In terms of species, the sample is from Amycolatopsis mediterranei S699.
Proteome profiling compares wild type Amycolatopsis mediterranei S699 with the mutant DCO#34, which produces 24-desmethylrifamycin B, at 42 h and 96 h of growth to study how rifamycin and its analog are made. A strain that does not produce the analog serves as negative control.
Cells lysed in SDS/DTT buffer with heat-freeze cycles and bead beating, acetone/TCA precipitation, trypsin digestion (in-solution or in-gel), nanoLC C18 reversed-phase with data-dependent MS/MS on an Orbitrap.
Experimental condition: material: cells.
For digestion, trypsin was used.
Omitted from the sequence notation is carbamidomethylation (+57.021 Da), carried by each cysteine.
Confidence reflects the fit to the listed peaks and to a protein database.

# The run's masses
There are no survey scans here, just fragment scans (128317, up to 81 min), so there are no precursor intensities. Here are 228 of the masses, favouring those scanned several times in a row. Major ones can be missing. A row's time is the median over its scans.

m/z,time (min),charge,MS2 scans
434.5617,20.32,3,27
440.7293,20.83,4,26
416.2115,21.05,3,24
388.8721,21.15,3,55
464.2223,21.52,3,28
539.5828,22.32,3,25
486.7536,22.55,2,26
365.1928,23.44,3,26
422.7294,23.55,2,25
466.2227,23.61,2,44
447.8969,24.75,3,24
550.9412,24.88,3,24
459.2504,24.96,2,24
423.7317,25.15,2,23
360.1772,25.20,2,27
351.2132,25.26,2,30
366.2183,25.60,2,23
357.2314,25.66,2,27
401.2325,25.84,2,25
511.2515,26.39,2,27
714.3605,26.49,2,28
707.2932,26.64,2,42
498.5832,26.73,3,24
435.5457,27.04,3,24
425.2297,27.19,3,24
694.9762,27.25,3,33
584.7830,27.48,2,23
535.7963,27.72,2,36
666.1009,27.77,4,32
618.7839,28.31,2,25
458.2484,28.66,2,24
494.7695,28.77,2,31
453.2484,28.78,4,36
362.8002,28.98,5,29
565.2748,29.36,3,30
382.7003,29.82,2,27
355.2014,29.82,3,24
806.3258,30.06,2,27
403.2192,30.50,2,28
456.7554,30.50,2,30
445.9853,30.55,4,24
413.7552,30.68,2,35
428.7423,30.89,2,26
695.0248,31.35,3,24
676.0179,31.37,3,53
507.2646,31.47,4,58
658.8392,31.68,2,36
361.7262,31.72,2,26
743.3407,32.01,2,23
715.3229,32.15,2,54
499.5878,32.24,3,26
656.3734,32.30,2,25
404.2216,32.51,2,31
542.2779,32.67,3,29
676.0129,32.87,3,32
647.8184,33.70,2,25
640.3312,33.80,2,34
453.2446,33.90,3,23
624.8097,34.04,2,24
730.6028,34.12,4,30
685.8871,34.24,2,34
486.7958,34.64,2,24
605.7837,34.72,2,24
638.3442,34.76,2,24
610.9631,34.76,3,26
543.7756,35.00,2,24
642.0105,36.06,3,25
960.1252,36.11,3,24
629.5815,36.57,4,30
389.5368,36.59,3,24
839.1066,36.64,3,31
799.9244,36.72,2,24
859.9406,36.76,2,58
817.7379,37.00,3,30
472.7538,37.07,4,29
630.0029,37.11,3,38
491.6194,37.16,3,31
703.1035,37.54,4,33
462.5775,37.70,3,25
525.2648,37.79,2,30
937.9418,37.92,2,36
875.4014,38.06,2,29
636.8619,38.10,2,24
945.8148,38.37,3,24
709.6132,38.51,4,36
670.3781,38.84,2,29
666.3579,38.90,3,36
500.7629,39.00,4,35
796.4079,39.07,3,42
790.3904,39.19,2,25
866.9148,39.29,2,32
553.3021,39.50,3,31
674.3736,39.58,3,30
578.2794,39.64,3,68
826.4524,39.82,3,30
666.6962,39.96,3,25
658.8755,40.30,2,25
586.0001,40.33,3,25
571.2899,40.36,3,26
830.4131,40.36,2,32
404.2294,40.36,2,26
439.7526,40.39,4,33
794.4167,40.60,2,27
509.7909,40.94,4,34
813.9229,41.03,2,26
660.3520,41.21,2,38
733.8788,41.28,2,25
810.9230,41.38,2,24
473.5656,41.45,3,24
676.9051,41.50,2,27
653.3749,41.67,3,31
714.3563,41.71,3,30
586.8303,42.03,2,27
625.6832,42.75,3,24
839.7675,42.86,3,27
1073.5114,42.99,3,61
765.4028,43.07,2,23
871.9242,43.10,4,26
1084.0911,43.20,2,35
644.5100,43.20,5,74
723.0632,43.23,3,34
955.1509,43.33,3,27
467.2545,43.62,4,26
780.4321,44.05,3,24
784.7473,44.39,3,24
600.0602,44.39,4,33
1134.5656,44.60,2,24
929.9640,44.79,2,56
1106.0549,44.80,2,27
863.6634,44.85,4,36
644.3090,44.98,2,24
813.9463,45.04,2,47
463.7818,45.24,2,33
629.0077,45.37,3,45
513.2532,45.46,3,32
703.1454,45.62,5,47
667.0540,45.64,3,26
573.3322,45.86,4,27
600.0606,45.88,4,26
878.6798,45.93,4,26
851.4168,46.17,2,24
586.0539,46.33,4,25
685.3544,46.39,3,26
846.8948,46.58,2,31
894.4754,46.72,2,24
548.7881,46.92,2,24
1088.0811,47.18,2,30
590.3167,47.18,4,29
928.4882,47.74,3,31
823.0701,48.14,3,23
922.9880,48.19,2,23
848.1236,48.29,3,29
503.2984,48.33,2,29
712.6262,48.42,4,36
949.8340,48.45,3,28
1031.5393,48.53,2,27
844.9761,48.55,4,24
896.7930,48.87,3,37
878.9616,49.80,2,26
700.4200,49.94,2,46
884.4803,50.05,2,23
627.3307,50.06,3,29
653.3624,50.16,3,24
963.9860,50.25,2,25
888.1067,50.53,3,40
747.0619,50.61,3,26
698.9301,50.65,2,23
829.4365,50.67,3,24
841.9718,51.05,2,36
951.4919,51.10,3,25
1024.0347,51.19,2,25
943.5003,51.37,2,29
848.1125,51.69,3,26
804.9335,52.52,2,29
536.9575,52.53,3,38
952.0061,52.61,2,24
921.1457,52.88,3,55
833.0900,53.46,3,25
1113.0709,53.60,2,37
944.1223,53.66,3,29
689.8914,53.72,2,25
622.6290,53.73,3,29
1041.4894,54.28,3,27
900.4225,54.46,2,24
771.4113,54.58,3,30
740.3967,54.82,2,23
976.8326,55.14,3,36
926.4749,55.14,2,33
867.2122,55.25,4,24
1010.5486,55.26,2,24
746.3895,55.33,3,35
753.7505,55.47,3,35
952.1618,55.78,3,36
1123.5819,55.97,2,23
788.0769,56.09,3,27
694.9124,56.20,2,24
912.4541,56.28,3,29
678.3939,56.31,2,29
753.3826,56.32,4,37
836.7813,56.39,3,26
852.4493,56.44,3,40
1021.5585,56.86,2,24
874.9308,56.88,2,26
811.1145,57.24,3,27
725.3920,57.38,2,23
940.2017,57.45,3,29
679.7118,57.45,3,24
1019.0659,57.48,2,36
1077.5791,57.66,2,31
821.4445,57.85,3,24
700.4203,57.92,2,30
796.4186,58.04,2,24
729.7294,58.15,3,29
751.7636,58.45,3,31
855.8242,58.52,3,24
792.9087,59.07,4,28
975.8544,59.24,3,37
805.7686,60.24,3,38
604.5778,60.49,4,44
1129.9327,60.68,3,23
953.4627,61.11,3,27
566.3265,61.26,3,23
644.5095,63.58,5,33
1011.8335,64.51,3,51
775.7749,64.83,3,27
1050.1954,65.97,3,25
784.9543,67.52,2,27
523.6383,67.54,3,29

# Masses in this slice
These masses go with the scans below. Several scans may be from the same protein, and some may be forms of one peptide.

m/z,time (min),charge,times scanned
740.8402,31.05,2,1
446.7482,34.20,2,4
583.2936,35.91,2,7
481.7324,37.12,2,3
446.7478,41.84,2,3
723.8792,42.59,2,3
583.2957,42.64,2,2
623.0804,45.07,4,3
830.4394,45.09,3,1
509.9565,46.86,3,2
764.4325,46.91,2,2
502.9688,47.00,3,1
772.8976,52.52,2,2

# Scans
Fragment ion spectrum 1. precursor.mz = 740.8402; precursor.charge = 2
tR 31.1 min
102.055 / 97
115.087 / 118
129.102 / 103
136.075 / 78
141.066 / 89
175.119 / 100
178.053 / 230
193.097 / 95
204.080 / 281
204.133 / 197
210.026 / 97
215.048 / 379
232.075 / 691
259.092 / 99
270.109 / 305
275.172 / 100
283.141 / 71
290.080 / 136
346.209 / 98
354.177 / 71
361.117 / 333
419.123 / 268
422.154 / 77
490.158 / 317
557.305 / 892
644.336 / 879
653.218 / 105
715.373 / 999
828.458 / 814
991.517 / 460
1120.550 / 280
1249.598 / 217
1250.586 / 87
Fragment ions: y2 +GK at 204.13, y3 +A at 275.17, y4 +A at 346.21, y6 +PN at 557.31, y7 +S at 644.34, y8 +A at 715.37, y9 +L at 828.46, y10 +Y at 991.52, y11 +E at 1120.55, y12 +E at 1249.60, b2 +AC at 232.08, b3 +E at 361.12, b4 +E at 490.16, b5 +Y at 653.22, y1-18 at 129.10, a2 at 204.08, internal EE at 259.09, internal PNA at 283.14, internal CE at 290.08, internal PNAA at 354.18, internal CEE at 419.12, internal EEY at 422.15, imm E at 102.06, imm Y at 136.08
Best candidate: ACEEYLASPNAAGK [confident]

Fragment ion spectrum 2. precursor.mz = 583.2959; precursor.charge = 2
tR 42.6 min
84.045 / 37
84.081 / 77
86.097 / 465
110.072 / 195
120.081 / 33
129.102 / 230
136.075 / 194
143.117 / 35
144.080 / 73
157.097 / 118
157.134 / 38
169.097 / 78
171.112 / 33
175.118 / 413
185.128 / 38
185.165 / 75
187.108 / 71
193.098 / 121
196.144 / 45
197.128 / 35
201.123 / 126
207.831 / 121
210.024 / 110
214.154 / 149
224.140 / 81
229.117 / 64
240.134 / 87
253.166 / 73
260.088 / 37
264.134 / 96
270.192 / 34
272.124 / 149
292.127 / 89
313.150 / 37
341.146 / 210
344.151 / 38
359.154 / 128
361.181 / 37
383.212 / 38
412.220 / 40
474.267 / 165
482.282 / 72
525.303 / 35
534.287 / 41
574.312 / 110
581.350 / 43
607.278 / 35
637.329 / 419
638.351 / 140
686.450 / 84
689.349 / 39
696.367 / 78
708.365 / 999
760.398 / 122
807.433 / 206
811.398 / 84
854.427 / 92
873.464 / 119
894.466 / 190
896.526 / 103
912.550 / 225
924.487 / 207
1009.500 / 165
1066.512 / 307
Fragment ions: y1 +R at 175.12, y3 +AD at 361.18, y4 +L at 474.27, y5 +Y at 637.33, y6 +A at 708.37, y7 +V at 807.43, y8 +S at 894.47, y9 +D at 1009.50, y10 +G at 1066.51, b2 +VG at 157.10, b3 +D at 272.12, b4 +S at 359.15, b4-18 at 341.15, a2 at 129.10, internal VA-28 at 143.12, internal LA-28 at 157.13, internal SV-18 at 169.10, internal VA at 171.11, internal LA at 185.13, internal SV at 187.11, internal GDS at 260.09, imm L/I at 86.10, imm Y at 136.08
Best candidate: VGDSVAYLADR [confident]

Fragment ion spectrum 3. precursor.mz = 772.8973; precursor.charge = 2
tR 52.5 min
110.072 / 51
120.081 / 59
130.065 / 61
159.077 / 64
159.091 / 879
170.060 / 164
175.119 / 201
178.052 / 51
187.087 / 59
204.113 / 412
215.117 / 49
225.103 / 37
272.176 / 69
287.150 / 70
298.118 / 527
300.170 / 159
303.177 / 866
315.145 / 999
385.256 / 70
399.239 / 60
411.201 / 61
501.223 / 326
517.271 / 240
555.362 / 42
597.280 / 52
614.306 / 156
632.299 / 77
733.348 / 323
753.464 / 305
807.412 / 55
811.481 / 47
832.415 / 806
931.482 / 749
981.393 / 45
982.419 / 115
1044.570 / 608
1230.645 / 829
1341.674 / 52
Fragment ions: y1 +R at 175.12, y2 +Q at 303.18, y4 +VD at 517.27, y5 +D at 632.30, y6 +T at 733.35, y7 +V at 832.42, y8 +V at 931.48, y9 +L at 1044.57, y10 +W at 1230.65, b2 +WQ at 315.15, b3 +W at 501.22, b4 +L at 614.31, y11-17 at 1341.67, b2-17 at 298.12, b4-17 at 597.28, a2 at 287.15, internal WL-28 at 272.18, internal WL at 300.17, internal WLV at 399.24, imm W at 159.09
Best candidate: WQWLVVTDVDQR [confident]

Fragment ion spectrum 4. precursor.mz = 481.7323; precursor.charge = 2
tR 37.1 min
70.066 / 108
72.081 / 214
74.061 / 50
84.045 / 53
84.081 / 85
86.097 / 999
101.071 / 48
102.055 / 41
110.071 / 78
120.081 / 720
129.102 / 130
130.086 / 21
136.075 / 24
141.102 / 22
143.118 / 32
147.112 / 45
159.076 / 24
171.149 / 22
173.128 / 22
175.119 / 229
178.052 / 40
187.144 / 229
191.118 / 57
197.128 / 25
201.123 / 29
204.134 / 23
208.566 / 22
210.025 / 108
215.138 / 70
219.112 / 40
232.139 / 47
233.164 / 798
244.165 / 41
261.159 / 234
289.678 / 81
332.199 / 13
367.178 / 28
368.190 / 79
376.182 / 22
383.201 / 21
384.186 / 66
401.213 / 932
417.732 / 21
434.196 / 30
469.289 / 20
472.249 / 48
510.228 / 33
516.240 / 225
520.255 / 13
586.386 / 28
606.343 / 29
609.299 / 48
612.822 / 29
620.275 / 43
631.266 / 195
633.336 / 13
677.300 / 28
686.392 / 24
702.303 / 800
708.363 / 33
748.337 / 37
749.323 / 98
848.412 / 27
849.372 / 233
Fragment ions: y1 +R at 175.12, y3 +PE at 401.21, y4 +D at 516.24, y5 +D at 631.27, y6 +A at 702.30, y7 +F at 849.37, b2 +LF at 261.16, b3 +A at 332.20, y3-18 at 383.20, y3-17 at 384.19, a2 at 233.16, internal FA-28 at 191.12, internal FA at 219.11, imm P at 70.07, imm E-18 at 84.05, imm L/I at 86.10, imm E at 102.06, imm F at 120.08
Best candidate: LFADDPER [confident]

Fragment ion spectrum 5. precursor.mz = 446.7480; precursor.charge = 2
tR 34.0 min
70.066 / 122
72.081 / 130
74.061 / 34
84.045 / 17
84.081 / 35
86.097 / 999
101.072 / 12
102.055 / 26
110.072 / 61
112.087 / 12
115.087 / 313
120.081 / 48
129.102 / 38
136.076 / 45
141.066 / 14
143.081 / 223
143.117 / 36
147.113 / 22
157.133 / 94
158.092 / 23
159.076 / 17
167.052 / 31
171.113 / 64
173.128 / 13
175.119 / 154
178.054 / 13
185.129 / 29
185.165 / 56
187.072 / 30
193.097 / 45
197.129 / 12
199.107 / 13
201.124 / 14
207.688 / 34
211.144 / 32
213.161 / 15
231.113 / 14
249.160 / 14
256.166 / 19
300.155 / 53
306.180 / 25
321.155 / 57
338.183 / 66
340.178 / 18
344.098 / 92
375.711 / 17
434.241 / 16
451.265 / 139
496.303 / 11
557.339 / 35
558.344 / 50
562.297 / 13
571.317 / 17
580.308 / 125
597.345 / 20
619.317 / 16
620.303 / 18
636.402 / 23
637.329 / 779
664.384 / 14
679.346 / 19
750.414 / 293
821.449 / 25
Fragment ions: y1 +R at 175.12, y2 +Y at 338.18, y3 +I at 451.27, y4 +E at 580.31, y5 +G at 637.33, y6 +L at 750.41, y6^2+ at 375.71, y7 +A at 821.45, b2 +AA at 143.08, b3 +L at 256.17, y1-17 at 158.09, y2-17 at 321.16, y3-17 at 434.24, y4-18 at 562.30, y5-18 at 619.32, y5-17 at 620.30, a2 at 115.09, internal LG-28 at 143.12, internal AL-28 at 157.13, internal GE-28 at 159.08, internal LG at 171.11, internal AL at 185.13, internal GE at 187.07, internal LGE at 300.16, imm E-18 at 84.05, imm L/I at 86.10, imm E at 102.06, imm R-17 at 112.09, imm Y at 136.08
Best candidate: AALGEIYR [confident]

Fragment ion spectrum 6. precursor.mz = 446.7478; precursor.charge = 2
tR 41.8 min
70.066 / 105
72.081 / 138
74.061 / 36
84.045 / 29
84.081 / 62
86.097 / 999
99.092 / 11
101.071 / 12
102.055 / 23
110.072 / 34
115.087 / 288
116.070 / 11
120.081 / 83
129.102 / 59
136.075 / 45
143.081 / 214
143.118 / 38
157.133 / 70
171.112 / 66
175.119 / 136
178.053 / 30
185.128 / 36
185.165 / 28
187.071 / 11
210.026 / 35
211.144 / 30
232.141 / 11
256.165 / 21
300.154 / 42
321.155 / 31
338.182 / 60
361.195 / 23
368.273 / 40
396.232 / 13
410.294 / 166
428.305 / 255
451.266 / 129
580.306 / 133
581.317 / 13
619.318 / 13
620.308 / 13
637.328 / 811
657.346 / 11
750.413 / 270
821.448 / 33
The same precursor as scan 5, but 8 min later. Shared peaks include that scan's b3, y1, y2, y3, y4, y5, y6 and y7.
Fragment ions: y1 +R at 175.12, y2 +Y at 338.18, y3 +I at 451.27, y4 +E at 580.31, y5 +G at 637.33, y6 +L at 750.41, y7 +A at 821.45, b2 +AA at 143.08, b3 +L at 256.17, y2-17 at 321.16, y5-18 at 619.32, y5-17 at 620.31, a2 at 115.09, internal LG-28 at 143.12, internal AL-28 at 157.13, internal LG at 171.11, internal AL at 185.13, internal GE at 187.07, internal LGE at 300.15, imm E-18 at 84.05, imm L/I at 86.10, imm E at 102.06, imm Y at 136.08
Best candidate: AALGEIYR [confident]

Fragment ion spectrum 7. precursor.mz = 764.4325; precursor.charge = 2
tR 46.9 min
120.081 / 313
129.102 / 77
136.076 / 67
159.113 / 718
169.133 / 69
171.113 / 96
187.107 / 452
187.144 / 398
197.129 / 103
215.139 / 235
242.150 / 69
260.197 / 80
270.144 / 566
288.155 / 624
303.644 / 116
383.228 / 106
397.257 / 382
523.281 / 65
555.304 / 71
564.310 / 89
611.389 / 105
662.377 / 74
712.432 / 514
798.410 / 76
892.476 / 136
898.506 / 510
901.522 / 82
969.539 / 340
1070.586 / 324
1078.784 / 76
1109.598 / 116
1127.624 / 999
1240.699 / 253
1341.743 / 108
Fragment ions: y2 +LK at 260.20, y3 +H at 397.26, y5 +TL at 611.39, y6 +T at 712.43, y7 +W at 898.51, y8 +A at 969.54, y9 +T at 1070.59, y10 +G at 1127.62, y10^2+ at 564.31, y11 +L at 1240.70, y12 +T at 1341.74, b2 +SV at 187.11, b3 +T at 288.16, y1-18 at 129.10, y10-18 at 1109.60, y10-18^2+ at 555.30, y12-18^2+ at 662.38, b3-18 at 270.14, b4-18 at 383.23, b8-18 at 798.41, a2 at 159.11, internal LG at 171.11, internal TL-28 at 187.14, internal TL-18 at 197.13, internal TL at 215.14
Best candidate: SVTLGTAWTTLHLK [confident]

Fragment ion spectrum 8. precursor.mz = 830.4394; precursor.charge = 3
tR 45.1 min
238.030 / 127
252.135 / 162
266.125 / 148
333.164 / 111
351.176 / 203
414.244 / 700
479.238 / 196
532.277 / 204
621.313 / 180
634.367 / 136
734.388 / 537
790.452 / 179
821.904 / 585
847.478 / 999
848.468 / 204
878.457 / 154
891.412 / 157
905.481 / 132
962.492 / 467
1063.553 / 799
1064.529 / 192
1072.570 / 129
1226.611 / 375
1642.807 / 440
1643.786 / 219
Fragment ions: y4 at 414.24, y7 +TFK at 790.45, y8 +D at 905.48, y9 +G at 962.49, y10 +T at 1063.55, y10^2+ at 532.28, y11 +Y at 1226.61, y15 at 1642.81, y15^2+ at 821.90, y16^2+ +I at 878.46, b3 +NVH at 351.18, b4 +Q at 479.24, b6 +AA at 621.31, b7 +L at 734.39, b8 +I at 847.48, b3-18 at 333.16, internal HQ at 266.13
Best candidate: NVHQAALIPTAFYTGDTFKPAAR [confident]

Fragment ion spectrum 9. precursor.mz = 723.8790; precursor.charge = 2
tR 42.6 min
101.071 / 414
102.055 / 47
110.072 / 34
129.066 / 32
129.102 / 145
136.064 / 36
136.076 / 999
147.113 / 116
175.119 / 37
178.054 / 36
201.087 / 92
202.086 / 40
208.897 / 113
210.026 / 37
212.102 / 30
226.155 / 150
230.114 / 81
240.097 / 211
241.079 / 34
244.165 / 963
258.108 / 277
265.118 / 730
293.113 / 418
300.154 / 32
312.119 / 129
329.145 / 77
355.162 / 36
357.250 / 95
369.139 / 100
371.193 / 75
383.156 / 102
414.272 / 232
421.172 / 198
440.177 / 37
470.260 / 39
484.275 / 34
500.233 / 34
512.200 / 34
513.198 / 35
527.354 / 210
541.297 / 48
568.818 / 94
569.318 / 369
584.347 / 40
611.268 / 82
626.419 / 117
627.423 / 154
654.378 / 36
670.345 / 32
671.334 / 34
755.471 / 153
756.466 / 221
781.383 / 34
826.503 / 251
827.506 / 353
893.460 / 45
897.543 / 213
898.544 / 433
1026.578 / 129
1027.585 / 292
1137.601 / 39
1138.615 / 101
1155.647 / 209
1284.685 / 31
Fragment ions: y1 +K at 147.11, y2 +P at 244.17, y3 +L at 357.25, y4 +G at 414.27, y5 +L at 527.35, y6 +V at 626.42, y7 +E at 755.47, y8 +A at 826.50, y9 +A at 897.54, y10 +E at 1026.58, b2 +YE at 293.11, b3 +Q at 421.17, y1-18 at 129.10, y2-18 at 226.16, y11-17 at 1137.60, y11-18^2+ at 568.82, y11-17^2+ at 569.32, a2 at 265.12, internal EA at 201.09, internal EQ-28 at 230.11, internal EQ-18 at 240.10, internal EQ at 258.11, internal AEV at 300.15, internal QEA at 329.15, internal AAEV at 371.19, imm Q at 101.07, imm E at 102.06, imm Y at 136.08
Best candidate: YEQEAAEVLGLPK [confident]

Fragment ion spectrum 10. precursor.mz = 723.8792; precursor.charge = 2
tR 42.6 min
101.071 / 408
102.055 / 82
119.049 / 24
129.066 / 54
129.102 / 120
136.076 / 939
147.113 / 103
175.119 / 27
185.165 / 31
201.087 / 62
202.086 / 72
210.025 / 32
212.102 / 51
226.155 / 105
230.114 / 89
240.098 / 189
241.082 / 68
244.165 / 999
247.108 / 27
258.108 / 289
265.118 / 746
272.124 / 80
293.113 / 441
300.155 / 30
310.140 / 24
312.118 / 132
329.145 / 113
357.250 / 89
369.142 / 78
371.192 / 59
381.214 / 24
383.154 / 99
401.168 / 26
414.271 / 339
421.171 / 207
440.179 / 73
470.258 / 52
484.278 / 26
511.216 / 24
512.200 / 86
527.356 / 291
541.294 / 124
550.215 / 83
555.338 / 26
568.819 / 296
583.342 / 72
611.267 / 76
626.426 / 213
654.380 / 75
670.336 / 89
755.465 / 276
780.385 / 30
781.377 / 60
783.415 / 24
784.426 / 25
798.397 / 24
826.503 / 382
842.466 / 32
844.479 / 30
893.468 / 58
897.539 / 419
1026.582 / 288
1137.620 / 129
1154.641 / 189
The same precursor as scan 9 and at about the same time. Shared peaks include scan 9's y3, y4, y5, y6, y7, y8, y9 and y10.
Fragment ions: y1 +K at 147.11, y2 +P at 244.17, y3 +L at 357.25, y4 +G at 414.27, y5 +L at 527.36, y6 +V at 626.43, y7 +E at 755.47, y8 +A at 826.50, y9 +A at 897.54, y10 +E at 1026.58, y11 +Q at 1154.64, b2 +YE at 293.11, b3 +Q at 421.17, b4 +E at 550.22, y1-18 at 129.10, y2-18 at 226.16, y11-17 at 1137.62, y11-18^2+ at 568.82, a2 at 265.12, internal EA at 201.09, internal EQ-28 at 230.11, internal EQ-18 at 240.10, internal EQ at 258.11, internal EAA at 272.12, internal AEV at 300.16, internal QEA at 329.15, internal AAEV at 371.19, internal EAAE at 401.17, imm Q at 101.07, imm E at 102.06, imm Y at 136.08
Best candidate: YEQEAAEVLGLPK [confident]

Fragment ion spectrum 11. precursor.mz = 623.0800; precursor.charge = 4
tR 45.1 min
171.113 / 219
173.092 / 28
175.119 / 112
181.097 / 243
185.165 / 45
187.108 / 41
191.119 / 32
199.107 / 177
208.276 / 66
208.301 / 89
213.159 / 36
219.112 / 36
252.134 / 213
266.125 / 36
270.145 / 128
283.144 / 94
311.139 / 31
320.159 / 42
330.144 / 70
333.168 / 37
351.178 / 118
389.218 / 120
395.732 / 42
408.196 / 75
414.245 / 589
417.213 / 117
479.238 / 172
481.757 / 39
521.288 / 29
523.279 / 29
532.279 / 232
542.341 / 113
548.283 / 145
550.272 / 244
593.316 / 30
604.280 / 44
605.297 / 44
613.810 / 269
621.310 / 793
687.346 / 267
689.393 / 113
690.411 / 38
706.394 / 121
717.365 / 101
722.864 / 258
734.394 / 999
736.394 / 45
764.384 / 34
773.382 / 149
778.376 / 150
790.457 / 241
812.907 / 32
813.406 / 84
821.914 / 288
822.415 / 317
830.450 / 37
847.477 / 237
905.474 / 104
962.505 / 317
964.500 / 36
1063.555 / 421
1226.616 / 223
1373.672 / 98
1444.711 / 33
The same neutral mass as scan 8, at another charge and at about the same time. Recurring here: that scan's b8, y4, y7, y9, y10, y10^2+, y11 and y15^2+.
Fragment ions: y1 +R at 175.12, y4 +PAA at 414.25, y5 +K at 542.34, y7 +TF at 790.46, y7^2+ at 395.73, y9 +GD at 962.51, y9^2+ at 481.76, y10 +T at 1063.56, y10^2+ at 532.28, y11 +Y at 1226.62, y11^2+ at 613.81, y12 +F at 1373.67, y12^2+ at 687.35, y13 +A at 1444.71, y13^2+ at 722.86, y14^2+ +T at 773.38, y15^2+ +P at 821.91, y15^3+ at 548.28, b3 +NVH at 351.18, b4 +Q at 479.24, b5 +A at 550.27, b6 +A at 621.31, b7 +L at 734.39, b8 +I at 847.48, y10-18^2+ at 523.28, y11-17^2+ at 605.30, y14-18^2+ at 764.38, y15-18^2+ at 812.91, y15-17^2+ at 813.41, b3-18 at 333.17, b6-17 at 604.28, b7-17 at 717.37, b8-17 at 830.45, a6 at 593.32, a7 at 706.39, internal PT-28 at 171.11, internal TA at 173.09, internal PT-18 at 181.10, internal AF-28 at 191.12, internal PT at 199.11, internal AF at 219.11, internal PTA-18 at 252.13, internal HQ at 266.13, internal PTA at 270.15, internal FY-28 at 283.14, internal FY at 311.14, internal TAF at 320.16, internal HQAA at 408.20, internal PTAF at 417.21, y15^2+ M+1 at 822.42
Best candidate: NVHQAALIPTAFYTGDTFKPAAR [confident]

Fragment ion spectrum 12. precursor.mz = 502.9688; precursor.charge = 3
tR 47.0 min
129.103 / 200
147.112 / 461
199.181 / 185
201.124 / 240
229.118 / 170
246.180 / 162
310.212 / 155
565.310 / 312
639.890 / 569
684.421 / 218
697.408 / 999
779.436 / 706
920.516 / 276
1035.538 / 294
Fragment ions: y1 +K at 147.11, y2 +V at 246.18, y6 at 684.42, y11^2+ at 639.89, y12^2+ +D at 697.41, b2 +LD at 229.12, b8 at 920.52, y1-18 at 129.10, a2 at 201.12, internal VPL at 310.21
Best candidate: LDLERPVPLDLVK [confident]

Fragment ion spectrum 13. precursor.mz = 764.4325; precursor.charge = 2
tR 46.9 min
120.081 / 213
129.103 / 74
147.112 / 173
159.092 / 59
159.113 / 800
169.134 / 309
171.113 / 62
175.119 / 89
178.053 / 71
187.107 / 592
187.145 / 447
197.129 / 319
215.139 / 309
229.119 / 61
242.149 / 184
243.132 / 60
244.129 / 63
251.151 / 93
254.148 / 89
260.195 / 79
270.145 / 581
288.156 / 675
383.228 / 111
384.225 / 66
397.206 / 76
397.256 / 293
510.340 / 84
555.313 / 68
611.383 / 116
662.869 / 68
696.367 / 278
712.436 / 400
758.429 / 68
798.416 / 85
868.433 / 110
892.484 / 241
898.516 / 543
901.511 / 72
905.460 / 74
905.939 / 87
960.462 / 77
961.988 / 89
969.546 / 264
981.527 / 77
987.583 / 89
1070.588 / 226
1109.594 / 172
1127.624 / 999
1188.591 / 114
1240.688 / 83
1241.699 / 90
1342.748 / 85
The same precursor as scan 7 and at about the same time. Recurring here: scan 7's y3, y5, y6, y7, y8, y9, y10 and y11.
Fragment ions: y1 +K at 147.11, y2 +L at 260.20, y3 +H at 397.26, y4 +L at 510.34, y5 +T at 611.38, y6 +T at 712.44, y7 +W at 898.52, y8 +A at 969.55, y9 +T at 1070.59, y10 +G at 1127.62, y11 +L at 1240.69, b2 +SV at 187.11, b3 +T at 288.16, y1-18 at 129.10, y10-18 at 1109.59, y10-18^2+ at 555.31, y12-17^2+ at 662.87, b3-18 at 270.15, b4-18 at 383.23, b8-18 at 798.42, a2 at 159.11, internal LG at 171.11, internal TL-28 at 187.15, internal TL-18 at 197.13, internal TL at 215.14, internal LH at 251.15, imm W at 159.09, y11 M+1 at 1241.70
Best candidate: SVTLGTAWTTLHLK [confident]

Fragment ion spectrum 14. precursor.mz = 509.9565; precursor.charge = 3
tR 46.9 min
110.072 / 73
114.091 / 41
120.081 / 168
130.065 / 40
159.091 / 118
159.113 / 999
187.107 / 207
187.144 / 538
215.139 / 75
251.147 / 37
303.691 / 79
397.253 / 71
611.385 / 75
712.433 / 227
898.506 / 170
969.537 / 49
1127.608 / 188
Same neutral mass as scan 7, in a different charge state and at about the same time. The peaks in common include that scan's b2, y3, y5, y6, y7, y8 and y10.
Fragment ions: y3 +HLK at 397.25, y5 +TL at 611.39, y6 +T at 712.43, y7 +W at 898.51, y8 +A at 969.54, y10 +GT at 1127.61, b2 +SV at 187.11, a2 at 159.11, internal TL-28 at 187.14, internal TL at 215.14, internal LH at 251.15, imm H at 110.07, imm W at 159.09
Best candidate: SVTLGTAWTTLHLK [confident]

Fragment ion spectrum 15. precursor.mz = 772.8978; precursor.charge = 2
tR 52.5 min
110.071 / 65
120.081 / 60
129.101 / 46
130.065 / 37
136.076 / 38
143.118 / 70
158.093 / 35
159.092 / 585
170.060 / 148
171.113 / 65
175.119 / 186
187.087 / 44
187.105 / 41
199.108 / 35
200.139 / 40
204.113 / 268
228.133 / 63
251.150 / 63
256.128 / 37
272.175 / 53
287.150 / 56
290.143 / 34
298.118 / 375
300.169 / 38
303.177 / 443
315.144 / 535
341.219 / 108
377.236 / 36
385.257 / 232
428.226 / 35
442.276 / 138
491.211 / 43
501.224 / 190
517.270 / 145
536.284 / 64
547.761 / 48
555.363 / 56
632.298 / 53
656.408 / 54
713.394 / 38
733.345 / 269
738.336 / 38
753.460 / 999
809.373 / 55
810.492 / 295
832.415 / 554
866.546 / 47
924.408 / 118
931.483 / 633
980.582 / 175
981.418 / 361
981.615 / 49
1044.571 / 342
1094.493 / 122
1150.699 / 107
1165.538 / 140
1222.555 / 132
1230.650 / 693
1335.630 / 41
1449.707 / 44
Same precursor as scan 3 and at about the same time. The peaks in common include scan 3's y2, y4, y5, y6, y7, y8, y9 and y10.
Fragment ions: y1 +R at 175.12, y2 +Q at 303.18, y4 +VD at 517.27, y5 +D at 632.30, y6 +T at 733.35, y7 +V at 832.42, y8 +V at 931.48, y9 +L at 1044.57, y10 +W at 1230.65, b2 +WQ at 315.14, b3 +W at 501.22, y1-17 at 158.09, b2-17 at 298.12, a2 at 287.15, internal WL-28 at 272.18, internal WL at 300.17, internal QWL at 428.23, imm W at 159.09
Best candidate: WQWLVVTDVDQR [confident]

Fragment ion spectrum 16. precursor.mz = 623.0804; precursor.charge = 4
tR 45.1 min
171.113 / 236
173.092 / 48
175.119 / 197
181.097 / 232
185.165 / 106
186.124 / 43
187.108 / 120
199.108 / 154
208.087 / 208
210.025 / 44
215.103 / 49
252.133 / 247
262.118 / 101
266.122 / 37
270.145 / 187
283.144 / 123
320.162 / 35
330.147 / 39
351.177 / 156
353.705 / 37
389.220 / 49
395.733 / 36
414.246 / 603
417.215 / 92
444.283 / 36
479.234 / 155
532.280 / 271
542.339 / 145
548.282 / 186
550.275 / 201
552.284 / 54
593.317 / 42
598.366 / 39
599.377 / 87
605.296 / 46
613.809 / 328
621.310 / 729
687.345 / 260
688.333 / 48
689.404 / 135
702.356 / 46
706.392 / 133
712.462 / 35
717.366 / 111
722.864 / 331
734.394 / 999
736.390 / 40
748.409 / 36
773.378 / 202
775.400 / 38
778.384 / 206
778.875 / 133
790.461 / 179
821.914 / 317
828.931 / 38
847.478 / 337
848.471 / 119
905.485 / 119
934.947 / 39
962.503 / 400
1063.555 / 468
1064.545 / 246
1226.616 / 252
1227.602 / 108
Same precursor as scan 11 and at about the same time. The peaks in common include that scan's y10, y10^2+, y11, y11^2+, y12^2+, y13^2+, y15^2+ and y15^3+.
Fragment ions: y1 +R at 175.12, y4 +PAA at 414.25, y5 +K at 542.34, y6 +F at 689.40, y7 +T at 790.46, y7^2+ at 395.73, y8 +D at 905.49, y9 +G at 962.50, y10 +T at 1063.56, y10^2+ at 532.28, y11 +Y at 1226.62, y11^2+ at 613.81, y12^2+ +F at 687.35, y13^2+ +A at 722.86, y15^2+ +PT at 821.91, y15^3+ at 548.28, b3 +NVH at 351.18, b4 +Q at 479.23, b5 +A at 550.28, b6 +A at 621.31, b7 +L at 734.39, b8 +I at 847.48, y11-17^2+ at 605.30, b7-17 at 717.37, a2 at 186.12, a6 at 593.32, internal PT-28 at 171.11, internal TA at 173.09, internal PT-18 at 181.10, internal PT at 199.11, internal PTA-18 at 252.13, internal HQ at 266.12, internal PTA at 270.15, internal TAF at 320.16, internal PTAF at 417.22
Best candidate: NVHQAALIPTAFYTGDTFKPAAR [confident]

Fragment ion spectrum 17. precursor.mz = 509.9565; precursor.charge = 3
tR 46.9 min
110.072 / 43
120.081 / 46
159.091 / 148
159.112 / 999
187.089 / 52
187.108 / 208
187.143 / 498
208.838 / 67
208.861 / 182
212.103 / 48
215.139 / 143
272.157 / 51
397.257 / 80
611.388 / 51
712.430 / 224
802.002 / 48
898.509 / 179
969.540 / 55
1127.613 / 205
Same precursor as scan 14 and at about the same time. Shared peaks include scan 14's b2, y3, y5, y6, y7, y8 and y10.
Fragment ions: y3 +HLK at 397.26, y5 +TL at 611.39, y6 +T at 712.43, y7 +W at 898.51, y8 +A at 969.54, y10 +GT at 1127.61, b2 +SV at 187.11, a2 at 159.11, internal TL-28 at 187.14, internal TL at 215.14, internal TLG at 272.16, imm H at 110.07, imm W at 159.09
Best candidate: SVTLGTAWTTLHLK [confident]

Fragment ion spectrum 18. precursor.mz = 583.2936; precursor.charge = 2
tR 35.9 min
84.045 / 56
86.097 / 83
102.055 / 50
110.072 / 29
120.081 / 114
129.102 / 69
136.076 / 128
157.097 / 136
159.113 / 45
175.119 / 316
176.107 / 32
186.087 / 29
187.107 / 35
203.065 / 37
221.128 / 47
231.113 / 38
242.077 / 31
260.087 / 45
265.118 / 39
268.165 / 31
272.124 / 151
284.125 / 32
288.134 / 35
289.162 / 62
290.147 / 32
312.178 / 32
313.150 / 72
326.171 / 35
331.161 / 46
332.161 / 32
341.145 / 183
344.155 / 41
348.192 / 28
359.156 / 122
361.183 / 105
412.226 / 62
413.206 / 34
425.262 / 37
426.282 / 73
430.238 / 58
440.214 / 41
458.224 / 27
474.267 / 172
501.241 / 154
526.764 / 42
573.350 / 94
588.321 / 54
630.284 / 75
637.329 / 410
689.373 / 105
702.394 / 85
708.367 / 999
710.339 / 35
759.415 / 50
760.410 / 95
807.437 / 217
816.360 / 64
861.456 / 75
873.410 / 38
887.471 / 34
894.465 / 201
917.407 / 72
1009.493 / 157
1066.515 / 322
Same precursor as scan 2, but 7 min earlier. The peaks in common include scan 2's y3, y4, y5, y6, y7, y8, y9 and y10.
Fragment ions: y1 +R at 175.12, y2 +D at 290.15, y3 +A at 361.18, y4 +L at 474.27, y5 +Y at 637.33, y6 +A at 708.37, y7 +V at 807.44, y8 +S at 894.47, y9 +D at 1009.49, y10 +G at 1066.52, b2 +VG at 157.10, b3 +D at 272.12, b4 +S at 359.16, b5 +V at 458.22, y3-17 at 344.16, b4-18 at 341.15, b5-18 at 440.21, a2 at 129.10, a4 at 331.16, internal SV-28 at 159.11, internal SV at 187.11, internal DS at 203.07, internal GDS-18 at 242.08, internal GDS at 260.09, internal AYL at 348.19, imm L/I at 86.10, imm Y at 136.08
Best candidate: VGDSVAYLADR [confident]
Probably co-isolated: FTTWEPDGGR (2+), giving y3 at 289.16, y5 at 501.24, y6 at 630.28, y7 at 816.36, y8 at 917.41

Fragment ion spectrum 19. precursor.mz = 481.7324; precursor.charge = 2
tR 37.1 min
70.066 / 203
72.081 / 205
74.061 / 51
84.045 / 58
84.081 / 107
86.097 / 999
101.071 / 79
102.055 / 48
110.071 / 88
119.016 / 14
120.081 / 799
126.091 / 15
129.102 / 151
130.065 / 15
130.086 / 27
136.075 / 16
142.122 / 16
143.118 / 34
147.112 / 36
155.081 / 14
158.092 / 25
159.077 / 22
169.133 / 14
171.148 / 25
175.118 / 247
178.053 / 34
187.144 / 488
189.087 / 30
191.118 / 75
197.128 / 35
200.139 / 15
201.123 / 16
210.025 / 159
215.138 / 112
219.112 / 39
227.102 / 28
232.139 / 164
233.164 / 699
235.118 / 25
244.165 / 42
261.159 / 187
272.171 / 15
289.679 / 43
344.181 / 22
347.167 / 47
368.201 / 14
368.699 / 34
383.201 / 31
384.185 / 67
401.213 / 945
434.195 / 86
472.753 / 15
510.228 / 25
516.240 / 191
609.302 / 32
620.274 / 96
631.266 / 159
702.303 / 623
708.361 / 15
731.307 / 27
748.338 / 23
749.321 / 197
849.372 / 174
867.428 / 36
The same precursor as scan 4 and at about the same time. Shared peaks include that scan's b2, y1, y3, y4, y5, y6 and y7.
Fragment ions: y1 +R at 175.12, y3 +PE at 401.21, y4 +D at 516.24, y5 +D at 631.27, y6 +A at 702.30, y7 +F at 849.37, b2 +LF at 261.16, y1-17 at 158.09, y3-18 at 383.20, y3-17 at 384.19, a2 at 233.16, internal FA-28 at 191.12, internal FA at 219.11, internal PE at 227.10, imm P at 70.07, imm E-18 at 84.05, imm L/I at 86.10, imm E at 102.06, imm F at 120.08
Best candidate: LFADDPER [confident]

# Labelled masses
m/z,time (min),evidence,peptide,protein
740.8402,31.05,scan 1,ACEEYLASPNAAGK,Oxidoreductase (A0A9R0NQI7)
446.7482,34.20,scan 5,AALGEIYR,Oxidoreductase (A0A9R0NQI7)
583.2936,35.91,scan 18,VGDSVAYLADR,Oxidoreductase (A0A9R0NQI7)
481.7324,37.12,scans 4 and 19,LFADDPER,Oxidoreductase (A0A9R0NQI7)
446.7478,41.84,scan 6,AALGEIYR,Oxidoreductase (A0A9R0NQI7)
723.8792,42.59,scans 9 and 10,YEQEAAEVLGLPK,Oxidoreductase (A0A9R0NQI7)
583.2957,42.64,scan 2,VGDSVAYLADR,Oxidoreductase (A0A9R0NQI7)
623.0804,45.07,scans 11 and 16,NVHQAALIPTAFYTGDTFKPAAR,Oxidoreductase (A0A9R0NQI7)
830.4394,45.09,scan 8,NVHQAALIPTAFYTGDTFKPAAR,Oxidoreductase (A0A9R0NQI7)
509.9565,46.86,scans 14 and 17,SVTLGTAWTTLHLK,Oxidoreductase (A0A9R0NQI7)
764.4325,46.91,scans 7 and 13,SVTLGTAWTTLHLK,Oxidoreductase (A0A9R0NQI7)
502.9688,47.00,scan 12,LDLERPVPLDLVK,Oxidoreductase (A0A9R0NQI7)
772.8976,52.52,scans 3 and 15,WQWLVVTDVDQR,Oxidoreductase (A0A9R0NQI7)

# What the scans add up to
- Scans 1, 2, 3, 4, 5, 6, 7, 8, 9, 10, 11, 12, 13, 14, 15, 16, 17, 18 and 19: 9 peptides of Oxidoreductase (RAM_01440, A0A9R0NQI7). These scans cover residues 18-30, 48-67, 69-90, 97-107 and 151-200 of its 212 residues.